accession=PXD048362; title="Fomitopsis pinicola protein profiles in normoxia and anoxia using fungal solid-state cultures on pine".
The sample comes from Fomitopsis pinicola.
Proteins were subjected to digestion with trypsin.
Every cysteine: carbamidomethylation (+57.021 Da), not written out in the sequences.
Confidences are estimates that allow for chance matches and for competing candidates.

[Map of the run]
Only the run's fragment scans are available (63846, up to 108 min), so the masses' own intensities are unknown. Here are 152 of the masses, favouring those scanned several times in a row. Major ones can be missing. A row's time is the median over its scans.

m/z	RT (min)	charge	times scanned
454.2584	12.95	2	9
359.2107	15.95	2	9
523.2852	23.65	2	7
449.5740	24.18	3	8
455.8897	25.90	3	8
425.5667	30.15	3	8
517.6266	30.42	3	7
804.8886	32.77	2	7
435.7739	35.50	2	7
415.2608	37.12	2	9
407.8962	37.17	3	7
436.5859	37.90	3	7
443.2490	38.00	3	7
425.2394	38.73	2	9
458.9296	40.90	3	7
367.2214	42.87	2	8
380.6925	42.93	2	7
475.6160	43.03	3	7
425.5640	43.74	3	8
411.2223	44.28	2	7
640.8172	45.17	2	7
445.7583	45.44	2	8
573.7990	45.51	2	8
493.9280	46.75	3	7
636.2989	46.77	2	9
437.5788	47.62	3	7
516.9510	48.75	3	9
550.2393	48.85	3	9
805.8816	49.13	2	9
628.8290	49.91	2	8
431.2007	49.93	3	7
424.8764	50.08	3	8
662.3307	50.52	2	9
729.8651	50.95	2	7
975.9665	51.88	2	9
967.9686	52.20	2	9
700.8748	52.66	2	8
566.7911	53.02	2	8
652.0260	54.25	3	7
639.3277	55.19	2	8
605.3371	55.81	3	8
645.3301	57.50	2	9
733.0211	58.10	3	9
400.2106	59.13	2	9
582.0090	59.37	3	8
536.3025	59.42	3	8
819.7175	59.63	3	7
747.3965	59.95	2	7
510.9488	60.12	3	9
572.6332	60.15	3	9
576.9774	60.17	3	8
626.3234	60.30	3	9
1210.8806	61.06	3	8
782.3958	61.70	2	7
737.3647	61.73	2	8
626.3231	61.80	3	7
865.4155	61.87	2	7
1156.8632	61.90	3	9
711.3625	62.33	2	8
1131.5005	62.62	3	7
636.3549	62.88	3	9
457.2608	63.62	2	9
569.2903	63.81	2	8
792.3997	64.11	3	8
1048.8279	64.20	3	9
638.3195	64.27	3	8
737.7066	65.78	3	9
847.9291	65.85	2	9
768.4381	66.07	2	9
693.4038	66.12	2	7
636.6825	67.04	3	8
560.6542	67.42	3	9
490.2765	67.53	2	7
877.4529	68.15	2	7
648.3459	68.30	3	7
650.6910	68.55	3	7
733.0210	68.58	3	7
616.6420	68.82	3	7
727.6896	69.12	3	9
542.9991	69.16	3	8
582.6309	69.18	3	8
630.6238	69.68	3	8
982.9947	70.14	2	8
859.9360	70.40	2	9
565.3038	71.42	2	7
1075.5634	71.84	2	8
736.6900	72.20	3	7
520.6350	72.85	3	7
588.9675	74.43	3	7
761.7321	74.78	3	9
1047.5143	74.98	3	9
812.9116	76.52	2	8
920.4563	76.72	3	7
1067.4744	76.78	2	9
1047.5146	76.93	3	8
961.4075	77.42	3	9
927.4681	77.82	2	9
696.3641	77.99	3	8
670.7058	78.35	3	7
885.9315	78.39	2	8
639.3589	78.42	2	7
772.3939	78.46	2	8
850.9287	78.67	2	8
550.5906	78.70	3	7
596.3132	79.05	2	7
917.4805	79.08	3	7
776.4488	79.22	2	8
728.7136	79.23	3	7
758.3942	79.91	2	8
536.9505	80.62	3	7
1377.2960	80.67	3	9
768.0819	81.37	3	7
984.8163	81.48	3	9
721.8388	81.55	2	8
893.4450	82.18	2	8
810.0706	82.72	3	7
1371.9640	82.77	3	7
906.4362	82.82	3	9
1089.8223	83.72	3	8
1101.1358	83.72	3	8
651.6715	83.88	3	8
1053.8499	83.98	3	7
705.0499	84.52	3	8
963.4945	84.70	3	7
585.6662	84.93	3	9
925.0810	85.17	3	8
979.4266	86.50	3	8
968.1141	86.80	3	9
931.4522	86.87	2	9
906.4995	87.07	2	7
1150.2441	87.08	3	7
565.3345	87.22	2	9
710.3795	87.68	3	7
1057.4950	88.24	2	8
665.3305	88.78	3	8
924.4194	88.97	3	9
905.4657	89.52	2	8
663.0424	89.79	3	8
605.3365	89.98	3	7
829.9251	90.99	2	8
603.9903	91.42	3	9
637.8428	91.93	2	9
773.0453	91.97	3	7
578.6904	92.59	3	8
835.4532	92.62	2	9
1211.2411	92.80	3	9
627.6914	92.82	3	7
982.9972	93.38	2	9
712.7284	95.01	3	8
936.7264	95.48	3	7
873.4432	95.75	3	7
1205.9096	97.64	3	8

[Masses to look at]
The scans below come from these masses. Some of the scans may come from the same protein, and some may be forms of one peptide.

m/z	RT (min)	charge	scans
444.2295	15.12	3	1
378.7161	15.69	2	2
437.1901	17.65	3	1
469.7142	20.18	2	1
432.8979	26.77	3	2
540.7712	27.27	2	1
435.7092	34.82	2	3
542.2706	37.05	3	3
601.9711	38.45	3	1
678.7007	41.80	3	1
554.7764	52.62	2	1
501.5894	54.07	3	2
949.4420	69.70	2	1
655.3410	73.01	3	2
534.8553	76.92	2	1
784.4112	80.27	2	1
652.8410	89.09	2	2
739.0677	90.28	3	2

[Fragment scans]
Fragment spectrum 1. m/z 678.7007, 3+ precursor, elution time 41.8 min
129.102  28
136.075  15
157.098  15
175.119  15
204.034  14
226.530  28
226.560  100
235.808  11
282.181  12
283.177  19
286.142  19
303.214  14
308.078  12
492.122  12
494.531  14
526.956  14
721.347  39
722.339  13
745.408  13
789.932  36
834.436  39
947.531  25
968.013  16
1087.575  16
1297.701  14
Match: VGVEAPGKYSVILSSDEKR
Estimated confidence: 0.90
Source protein: 1,4-alpha-glucan-branching enzyme (FOMPIDRAFT_61895, S8F0M0, Fomitopsis schrenkii)
Matched peaks: a2+ 129.102 | imm. Y 136.075 | b2+ 157.098 | y1+ 175.119 | int PGK 283.177 | int GVE 286.142 | y2+ 303.214 | y6+ 721.347 | y14++ 789.932 | y7+ 834.436 | y8+ 947.531 | y18++ 968.013 | b11+ 1087.575

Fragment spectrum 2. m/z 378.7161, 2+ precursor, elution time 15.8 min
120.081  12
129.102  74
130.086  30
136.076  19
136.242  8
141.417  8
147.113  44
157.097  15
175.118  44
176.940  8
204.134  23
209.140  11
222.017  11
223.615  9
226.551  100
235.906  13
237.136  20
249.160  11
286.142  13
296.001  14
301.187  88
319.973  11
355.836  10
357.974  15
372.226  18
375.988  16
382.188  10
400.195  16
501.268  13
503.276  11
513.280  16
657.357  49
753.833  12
Match: VGVEAPGK
Estimated confidence: 0.99
Source protein: 1,4-alpha-glucan-branching enzyme (FOMPIDRAFT_61895, S8F0M0, Fomitopsis schrenkii)
Matched peaks: a2+ 129.102 | y1-NH3+ 130.086 | y1+ 147.113 | b2+ 157.097 | y2+ 204.134 | int GVE 286.142 | y3+ 301.187 | y4+ 372.226 | y5+ 501.268 | y7+ 657.357

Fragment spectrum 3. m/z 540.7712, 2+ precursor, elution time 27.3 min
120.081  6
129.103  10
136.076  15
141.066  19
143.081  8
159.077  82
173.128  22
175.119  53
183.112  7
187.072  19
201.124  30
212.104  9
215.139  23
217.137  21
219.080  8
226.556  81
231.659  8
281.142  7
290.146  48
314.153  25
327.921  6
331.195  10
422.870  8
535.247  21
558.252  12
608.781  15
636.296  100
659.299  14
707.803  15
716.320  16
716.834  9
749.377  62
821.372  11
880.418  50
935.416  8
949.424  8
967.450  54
Match: ISMITSSGER
Estimated confidence: 0.99
Source protein: 1,4-alpha-glucan-branching enzyme (FOMPIDRAFT_61895, S8F0M0, Fomitopsis schrenkii)
Matched peaks: int GE-CO 159.077 | a2+ 173.128 | y1+ 175.119 | b2-H2O+ 183.112 | int GE 187.072 | b2+ 201.124 | int IT 215.139 | int SM 219.080 | b3-H2O+ 314.153 | y5+ 535.247 | y6+ 636.296 | y7+ 749.377 | y8+ 880.418 | y9+ 967.450

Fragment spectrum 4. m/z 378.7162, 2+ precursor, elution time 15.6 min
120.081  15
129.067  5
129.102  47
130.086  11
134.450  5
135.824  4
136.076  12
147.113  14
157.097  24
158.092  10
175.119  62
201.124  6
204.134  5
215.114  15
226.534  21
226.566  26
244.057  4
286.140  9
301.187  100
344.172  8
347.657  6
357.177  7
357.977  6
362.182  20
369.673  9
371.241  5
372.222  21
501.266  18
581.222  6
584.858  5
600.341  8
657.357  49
Same precursor as scan 2 and at about the same time. Recurring here: scan 2's b2+, y1+, y2+, y3+, y4+, y5+ and y7+.
Match: VGVEAPGK
Estimated confidence: 0.99
Source protein: 1,4-alpha-glucan-branching enzyme (FOMPIDRAFT_61895, S8F0M0, Fomitopsis schrenkii)
Matched peaks: a2+ 129.102 | y1-NH3+ 130.086 | y1+ 147.113 | b2+ 157.097 | y2+ 204.134 | int GVE 286.140 | y3+ 301.187 | int GVEA 357.177 | y4+ 372.222 | y5+ 501.266 | y7+ 657.357

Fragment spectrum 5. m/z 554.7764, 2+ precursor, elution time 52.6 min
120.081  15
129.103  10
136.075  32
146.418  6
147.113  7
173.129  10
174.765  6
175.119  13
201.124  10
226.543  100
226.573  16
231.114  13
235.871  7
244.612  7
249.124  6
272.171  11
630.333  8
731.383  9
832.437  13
Match: EFTTNMLPR
Estimated confidence: 0.99
Source protein: 1,4-alpha-glucan-branching enzyme (FOMPIDRAFT_61895, S8F0M0, Fomitopsis schrenkii)
Matched peaks: imm. F 120.081 | y1+ 175.119 | a2+ 249.124 | y2+ 272.171 | y5+ 630.333 | y6+ 731.383 | y7+ 832.437

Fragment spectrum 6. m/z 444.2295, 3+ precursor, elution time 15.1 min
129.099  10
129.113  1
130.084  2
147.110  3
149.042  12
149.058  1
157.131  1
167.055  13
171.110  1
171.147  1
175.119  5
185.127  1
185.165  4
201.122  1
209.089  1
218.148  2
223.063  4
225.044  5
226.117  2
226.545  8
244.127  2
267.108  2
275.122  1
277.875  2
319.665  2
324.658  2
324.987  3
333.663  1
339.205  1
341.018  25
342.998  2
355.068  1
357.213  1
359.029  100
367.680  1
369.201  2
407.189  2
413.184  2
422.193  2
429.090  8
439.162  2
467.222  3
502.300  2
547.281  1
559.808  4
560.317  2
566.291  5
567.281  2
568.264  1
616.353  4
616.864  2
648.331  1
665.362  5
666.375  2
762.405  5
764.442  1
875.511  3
Match: HEGDKVVVYER
Estimated confidence: 0.90
Source protein: 1,4-alpha-glucan-branching enzyme (FOMPIDRAFT_61895, S8F0M0, Fomitopsis schrenkii)
Matched peaks: imm. R 129.113 | y1+ 175.119 | b2+ 267.108 | b5-H2O++ 275.122 | b6-H2O++ 324.658 | b6++ 333.663 | b4+ 439.162 | y3+ 467.222 | y4+ 566.291 | y5-NH3+ 648.331 | y5+ 665.362 | y6+ 764.442 | y7-NH3+ 875.511

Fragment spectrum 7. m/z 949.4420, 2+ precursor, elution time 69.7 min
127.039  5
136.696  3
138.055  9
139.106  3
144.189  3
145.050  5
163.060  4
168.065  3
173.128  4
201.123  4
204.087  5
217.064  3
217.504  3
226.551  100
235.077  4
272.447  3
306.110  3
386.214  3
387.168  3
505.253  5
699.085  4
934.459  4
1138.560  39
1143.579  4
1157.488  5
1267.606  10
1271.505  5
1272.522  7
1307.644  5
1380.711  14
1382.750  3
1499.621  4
Match: LTIAEVNCEAYEGLCR
Estimated confidence: 0.90
Source protein: Thioredoxin domain-containing protein (FOMPIDRAFT_1033082, S8F888, Fomitopsis schrenkii)
Matched peaks: y4+ 505.253 | y9+ 1157.488 | y10+ 1271.505 | y12+ 1499.621

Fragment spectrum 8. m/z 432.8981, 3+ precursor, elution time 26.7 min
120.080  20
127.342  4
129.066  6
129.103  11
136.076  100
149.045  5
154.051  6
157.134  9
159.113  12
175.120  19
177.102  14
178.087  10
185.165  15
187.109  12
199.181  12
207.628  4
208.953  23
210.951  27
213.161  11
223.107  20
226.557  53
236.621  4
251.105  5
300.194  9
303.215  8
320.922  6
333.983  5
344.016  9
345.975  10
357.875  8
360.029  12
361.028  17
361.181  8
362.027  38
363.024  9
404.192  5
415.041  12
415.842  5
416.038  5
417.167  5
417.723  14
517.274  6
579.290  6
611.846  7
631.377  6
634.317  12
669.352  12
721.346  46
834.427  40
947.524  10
Compared with scan 1, this peptide measures about 737.41 Da lighter. Recurring here: scan 1's y1+, y2+, y6+, y7+ and y8+.
Match: YSVILSSDEKR
Estimated confidence: 0.99
Source protein: 1,4-alpha-glucan-branching enzyme (FOMPIDRAFT_61895, S8F0M0, Fomitopsis schrenkii)
Matched peaks: imm. Y 136.076 | y1+ 175.120 | y3-H2O++ 207.628 | a2+ 223.107 | b2+ 251.105 | int SVI 300.194 | y2+ 303.215 | y6++ 361.181 | y7++ 417.723 | y5+ 634.317 | y6+ 721.346 | y7+ 834.427 | y8+ 947.524

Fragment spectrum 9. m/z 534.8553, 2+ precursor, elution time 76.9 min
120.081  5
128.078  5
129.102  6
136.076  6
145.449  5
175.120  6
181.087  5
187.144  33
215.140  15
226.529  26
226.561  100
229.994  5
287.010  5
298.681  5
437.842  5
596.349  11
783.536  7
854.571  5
Match: TLAPLVTILK
Estimated confidence: 0.60
Close rivals: anything else (confidence 0.40)
Source protein: Uncharacterized protein (FOMPIDRAFT_1022705, S8FX31, Fomitopsis schrenkii), if the peptide is right
Matched peaks: y1-H2O+ 129.102 | a2+ 187.144 | b2+ 215.140 | y7+ 783.536 | y8+ 854.571

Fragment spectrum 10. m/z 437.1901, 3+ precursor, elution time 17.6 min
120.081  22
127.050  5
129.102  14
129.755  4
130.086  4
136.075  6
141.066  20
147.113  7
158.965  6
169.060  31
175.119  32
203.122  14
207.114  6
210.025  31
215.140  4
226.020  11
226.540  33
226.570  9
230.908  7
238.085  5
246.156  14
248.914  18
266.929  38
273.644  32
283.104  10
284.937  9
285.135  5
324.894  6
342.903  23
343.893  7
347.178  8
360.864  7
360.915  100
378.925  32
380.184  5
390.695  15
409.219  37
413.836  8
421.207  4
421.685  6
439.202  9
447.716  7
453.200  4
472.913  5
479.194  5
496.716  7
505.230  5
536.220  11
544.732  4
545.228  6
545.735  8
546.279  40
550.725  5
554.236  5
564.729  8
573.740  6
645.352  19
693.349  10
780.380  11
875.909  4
Match: EGNDNSFHYAR
Estimated confidence: 0.99
Source protein: 1,4-alpha-glucan-branching enzyme (FOMPIDRAFT_61895, S8F0M0, Fomitopsis schrenkii)
Matched peaks: imm. F 120.081 | imm. Y 136.075 | b2-H2O+ 169.060 | y1+ 175.119 | y2+ 246.156 | y4++ 273.644 | b3-H2O+ 283.104 | y5++ 347.178 | y6++ 390.695 | y3+ 409.219 | y7-NH3++ 439.202 | y7++ 447.716 | y8-NH3++ 496.716 | y8++ 505.230 | y4+ 546.279 | y5+ 693.349 | y6+ 780.380

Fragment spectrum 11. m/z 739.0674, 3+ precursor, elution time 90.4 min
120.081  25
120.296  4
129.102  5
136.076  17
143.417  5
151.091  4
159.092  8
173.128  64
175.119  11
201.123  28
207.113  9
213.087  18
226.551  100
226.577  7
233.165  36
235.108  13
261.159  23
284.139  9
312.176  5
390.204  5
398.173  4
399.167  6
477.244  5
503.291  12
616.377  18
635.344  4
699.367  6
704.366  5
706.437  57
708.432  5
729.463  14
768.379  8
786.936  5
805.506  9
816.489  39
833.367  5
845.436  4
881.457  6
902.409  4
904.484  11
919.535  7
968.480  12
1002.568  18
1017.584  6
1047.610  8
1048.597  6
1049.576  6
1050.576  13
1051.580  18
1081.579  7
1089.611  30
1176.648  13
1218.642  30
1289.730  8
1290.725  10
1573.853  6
Match: TVLDVDPWLEQNVPAIIHR
Estimated confidence: 0.99
Source protein: 1,4-alpha-glucan-branching enzyme (FOMPIDRAFT_61895, S8F0M0, Fomitopsis schrenkii)
Matched peaks: imm. W 159.092 | a2+ 173.128 | y1+ 175.119 | b2+ 201.123 | y2+ 312.176 | int DPW 399.167 | y6+ 706.437 | y13++ 786.936 | y7+ 805.506 | y9+ 1047.610 | y10+ 1176.648 | y11+ 1289.730 | y11+ M+1 1290.725
Another precursor seems to contribute: FLESWSLLTQVR/2 at m/z 739.90, with b2+ 261.159 | b3+ 390.204 | y4+ 503.291 | y5+ 616.377 | y6+ 729.463 | y7+ 816.489 | y8+ 1002.568 | y9+ 1089.611 | y10+ 1218.642

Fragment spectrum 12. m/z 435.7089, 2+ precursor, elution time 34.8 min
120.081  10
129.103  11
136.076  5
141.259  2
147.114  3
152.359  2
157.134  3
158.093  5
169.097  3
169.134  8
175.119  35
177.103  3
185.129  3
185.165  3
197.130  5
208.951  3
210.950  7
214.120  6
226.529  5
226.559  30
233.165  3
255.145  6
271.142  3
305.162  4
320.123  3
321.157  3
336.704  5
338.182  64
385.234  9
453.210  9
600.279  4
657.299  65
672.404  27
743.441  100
Match: GGVGFDYR
Estimated confidence: 0.99
Source protein: 1,4-alpha-glucan-branching enzyme (FOMPIDRAFT_61895, S8F0M0, Fomitopsis schrenkii)
Matched peaks: imm. F 120.081 | imm. Y 136.076 | y1-NH3+ 158.093 | y1+ 175.119 | b3+ 214.120 | b4+ 271.142 | int GFD 320.123 | y2-NH3+ 321.157 | y2+ 338.182 | y3+ 453.210 | y4+ 600.279 | y5+ 657.299

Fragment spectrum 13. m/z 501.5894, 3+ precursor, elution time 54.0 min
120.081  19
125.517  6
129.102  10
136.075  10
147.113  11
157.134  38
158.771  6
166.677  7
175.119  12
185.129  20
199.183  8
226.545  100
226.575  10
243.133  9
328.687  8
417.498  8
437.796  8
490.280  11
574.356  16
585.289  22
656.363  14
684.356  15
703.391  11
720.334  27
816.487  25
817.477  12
Match: RQWNVVDDAMLR
Estimated confidence: 0.90
Source protein: 1,4-alpha-glucan-branching enzyme (FOMPIDRAFT_61895, S8F0M0, Fomitopsis schrenkii)
Matched peaks: y1+ 175.119 | y4+ 490.280 | b4+ 585.289 | a5+ 656.363 | b5+ 684.356 | y6+ 720.334

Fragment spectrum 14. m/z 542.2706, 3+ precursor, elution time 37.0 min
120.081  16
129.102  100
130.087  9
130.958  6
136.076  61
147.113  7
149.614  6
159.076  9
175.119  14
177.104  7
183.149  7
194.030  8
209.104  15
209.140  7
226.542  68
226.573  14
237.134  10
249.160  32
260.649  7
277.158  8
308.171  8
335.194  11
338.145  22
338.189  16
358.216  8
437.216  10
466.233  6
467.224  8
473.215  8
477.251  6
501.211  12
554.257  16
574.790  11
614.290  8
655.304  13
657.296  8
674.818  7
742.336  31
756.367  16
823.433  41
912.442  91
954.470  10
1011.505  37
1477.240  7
Match: IYEAHVGISTSEYR
Estimated confidence: 0.99
Source protein: 1,4-alpha-glucan-branching enzyme (FOMPIDRAFT_61895, S8F0M0, Fomitopsis schrenkii)
Matched peaks: imm. Y 136.076 | y1+ 175.119 | int AH 209.104 | int HV-CO 209.140 | int HV 237.134 | a2+ 249.160 | b2+ 277.158 | int AHV 308.171 | int EAH 338.145 | y2+ 338.189 | int EAHV 437.216 | y3+ 467.224 | int YEAH 501.211 | y4+ 554.257 | y10++ 574.790 | b5+ 614.290 | y5+ 655.304 | y12++ 674.818 | y6+ 742.336 | y13++ 756.367 | y8+ 912.442 | y9+ 1011.505

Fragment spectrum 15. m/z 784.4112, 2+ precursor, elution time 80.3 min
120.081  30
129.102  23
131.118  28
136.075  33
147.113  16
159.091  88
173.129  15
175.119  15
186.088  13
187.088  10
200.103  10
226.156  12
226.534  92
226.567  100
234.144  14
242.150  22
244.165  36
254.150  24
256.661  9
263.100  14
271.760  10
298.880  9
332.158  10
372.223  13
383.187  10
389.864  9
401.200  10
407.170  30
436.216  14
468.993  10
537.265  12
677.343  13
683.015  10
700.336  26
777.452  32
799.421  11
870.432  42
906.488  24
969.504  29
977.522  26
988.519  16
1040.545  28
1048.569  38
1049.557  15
Match: YGWLAAEPAYVSLK
Estimated confidence: 0.90
Source protein: 1,4-alpha-glucan-branching enzyme (FOMPIDRAFT_61895, S8F0M0, Fomitopsis schrenkii)
Matched peaks: y1-H2O+ 129.102 | imm. Y 136.075 | y1+ 147.113 | imm. W 159.091 | int PAY 332.158 | b3+ 407.170 | y7+ 777.452 | y8+ 906.488 | y9+ 977.522 | y10+ 1048.569

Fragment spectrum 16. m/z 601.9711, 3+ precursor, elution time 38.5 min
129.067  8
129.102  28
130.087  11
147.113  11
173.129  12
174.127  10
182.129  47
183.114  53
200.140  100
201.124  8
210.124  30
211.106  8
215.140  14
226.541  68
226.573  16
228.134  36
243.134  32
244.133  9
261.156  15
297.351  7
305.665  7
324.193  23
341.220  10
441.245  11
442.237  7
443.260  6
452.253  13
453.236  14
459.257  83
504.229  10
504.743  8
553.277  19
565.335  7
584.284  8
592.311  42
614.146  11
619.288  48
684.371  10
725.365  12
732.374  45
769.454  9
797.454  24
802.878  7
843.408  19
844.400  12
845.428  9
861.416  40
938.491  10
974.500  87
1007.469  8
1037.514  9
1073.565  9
Match: TVERPTLPGDNAGSSFR
Estimated confidence: 0.90
Source protein: Uncharacterized protein (FOMPIDRAFT_1022705, S8FX31, Fomitopsis schrenkii)
Matched peaks: a2+ 173.129 | b2-H2O+ 183.114 | b2+ 201.124 | y10++ 504.229 | y5+ 553.277 | b6+ 684.371 | a7+ 769.454 | b7+ 797.454 | y16-NH3++ 843.408 | y10+ 1007.469
Another precursor seems to contribute: QVLELCPTNK/2 at m/z 601.32, with y1+ 147.113 | b2+ 228.134 | y2+ 261.156 | b3+ 341.220 | y4+ 459.257 | y5+ 619.288 | y6+ 732.374 | y7+ 861.416 | y8+ 974.500 | y9+ 1073.565

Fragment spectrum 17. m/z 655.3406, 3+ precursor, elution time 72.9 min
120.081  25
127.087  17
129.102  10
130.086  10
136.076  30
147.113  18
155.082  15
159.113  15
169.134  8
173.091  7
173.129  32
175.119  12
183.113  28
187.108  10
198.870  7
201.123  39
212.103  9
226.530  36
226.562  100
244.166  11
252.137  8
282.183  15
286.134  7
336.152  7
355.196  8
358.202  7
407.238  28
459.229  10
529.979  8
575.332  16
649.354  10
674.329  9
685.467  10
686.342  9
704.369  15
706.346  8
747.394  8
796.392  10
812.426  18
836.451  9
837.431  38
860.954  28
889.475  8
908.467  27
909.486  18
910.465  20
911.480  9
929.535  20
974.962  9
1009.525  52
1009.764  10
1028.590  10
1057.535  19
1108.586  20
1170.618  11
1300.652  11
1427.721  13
Match: VSGPPVQELFYEDLSKR
Estimated confidence: 0.99
Source protein: Thioredoxin domain-containing protein (FOMPIDRAFT_1033082, S8F888, Fomitopsis schrenkii)
Matched peaks: imm. F 120.081 | imm. Y 136.076 | a2+ 159.113 | y1+ 175.119 | b2+ 187.108 | int GPP 252.137 | y6+ 747.394 | y13++ 812.426 | y14++ 860.954 | y7+ 910.465 | y8+ 1057.535 | y9+ 1170.618 | y11+ 1427.721
Another precursor seems to contribute: HVAVPAETEVDEVVQIVK/3 at m/z 654.69, with y1+ 147.113 | b4+ 407.238 | b6+ 575.332 | y6+ 685.467 | y8+ 929.535

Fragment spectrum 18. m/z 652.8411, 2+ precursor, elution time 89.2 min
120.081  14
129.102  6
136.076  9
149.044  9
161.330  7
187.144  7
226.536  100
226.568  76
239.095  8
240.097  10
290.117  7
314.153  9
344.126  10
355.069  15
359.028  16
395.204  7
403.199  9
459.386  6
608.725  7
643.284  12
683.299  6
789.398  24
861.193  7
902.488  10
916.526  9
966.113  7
Match: LSMAIPDMWIK
Estimated confidence: 0.60
Close rivals: anything else (confidence 0.40)
Source protein: 1,4-alpha-glucan-branching enzyme (FOMPIDRAFT_61895, S8F0M0, Fomitopsis schrenkii), if the peptide is right
Matched peaks: y1-H2O+ 129.102 | b3-H2O+ 314.153 | y6++ 395.204 | b4+ 403.199 | y6+ 789.398 | y7+ 902.488

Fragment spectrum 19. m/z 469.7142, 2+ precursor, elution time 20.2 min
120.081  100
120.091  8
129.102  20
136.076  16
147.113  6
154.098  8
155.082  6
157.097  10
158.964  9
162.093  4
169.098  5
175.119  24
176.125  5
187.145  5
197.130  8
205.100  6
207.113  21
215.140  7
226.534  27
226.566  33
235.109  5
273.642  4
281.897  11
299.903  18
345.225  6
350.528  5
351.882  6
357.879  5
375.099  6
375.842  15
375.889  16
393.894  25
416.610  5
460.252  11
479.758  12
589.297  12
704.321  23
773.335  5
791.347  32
Match: FSDADLDR
Estimated confidence: 0.75
Close rivals: anything else (confidence 0.25)
Source protein: BTB domain-containing protein (FOMPIDRAFT_113156, S8ENM9, Fomitopsis schrenkii), if the peptide is right
Matched peaks: imm. F 120.081 | y1+ 175.119 | y1+ M+1 176.125 | a2+ 207.113 | b2+ 235.109 | y5+ 589.297 | y6+ 704.321 | y7-H2O+ 773.335 | y7+ 791.347

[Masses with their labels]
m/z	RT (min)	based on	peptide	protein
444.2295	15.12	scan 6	HEGDKVVVYER	1,4-alpha-glucan-branching enzyme (S8F0M0)
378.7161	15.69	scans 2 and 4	VGVEAPGK	1,4-alpha-glucan-branching enzyme (S8F0M0)
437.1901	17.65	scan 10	EGNDNSFHYAR	1,4-alpha-glucan-branching enzyme (S8F0M0)
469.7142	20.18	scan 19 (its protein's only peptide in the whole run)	FSDADLDR (uncertain)	BTB domain-containing protein (S8ENM9), if the peptide is right (rests on one peptide)
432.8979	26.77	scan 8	YSVILSSDEKR	1,4-alpha-glucan-branching enzyme (S8F0M0)
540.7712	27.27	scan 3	ISMITSSGER	1,4-alpha-glucan-branching enzyme (S8F0M0)
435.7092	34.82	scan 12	GGVGFDYR	1,4-alpha-glucan-branching enzyme (S8F0M0)
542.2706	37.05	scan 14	IYEAHVGISTSEYR	1,4-alpha-glucan-branching enzyme (S8F0M0)
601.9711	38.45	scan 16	TVERPTLPGDNAGSSFR	Uncharacterized protein (S8FX31)
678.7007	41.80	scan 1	VGVEAPGKYSVILSSDEKR	1,4-alpha-glucan-branching enzyme (S8F0M0)
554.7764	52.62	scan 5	EFTTNMLPR	1,4-alpha-glucan-branching enzyme (S8F0M0)
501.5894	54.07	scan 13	RQWNVVDDAMLR	1,4-alpha-glucan-branching enzyme (S8F0M0)
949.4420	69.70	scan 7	LTIAEVNCEAYEGLCR	Thioredoxin domain-containing protein (S8F888)
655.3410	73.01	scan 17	VSGPPVQELFYEDLSKR	Thioredoxin domain-containing protein (S8F888)
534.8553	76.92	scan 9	TLAPLVTILK (uncertain)	Uncharacterized protein (S8FX31), if the peptide is right
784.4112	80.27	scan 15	YGWLAAEPAYVSLK	1,4-alpha-glucan-branching enzyme (S8F0M0)
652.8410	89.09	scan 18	LSMAIPDMWIK (uncertain)	1,4-alpha-glucan-branching enzyme (S8F0M0), if the peptide is right
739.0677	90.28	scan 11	TVLDVDPWLEQNVPAIIHR	1,4-alpha-glucan-branching enzyme (S8F0M0)

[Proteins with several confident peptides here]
- Scans 1, 2, 3, 4, 5, 6, 8, 10, 11, 12, 13, 14 and 15: 12 peptides of 1,4-alpha-glucan-branching enzyme (FOMPIDRAFT_61895, S8F0M0, Fomitopsis schrenkii). These scans cover residues 10-28, 124-133, 182-195, 201-209, 410-417, 537-559, 577-601 and 621-639 of its 681 residues. Scan 18 may belong here too.
- Scans 7 and 17: 2 peptides of Thioredoxin domain-containing protein (FOMPIDRAFT_1033082, S8F888, Fomitopsis schrenkii). These scans cover residues 242-257 and 296-312 of its 600 residues.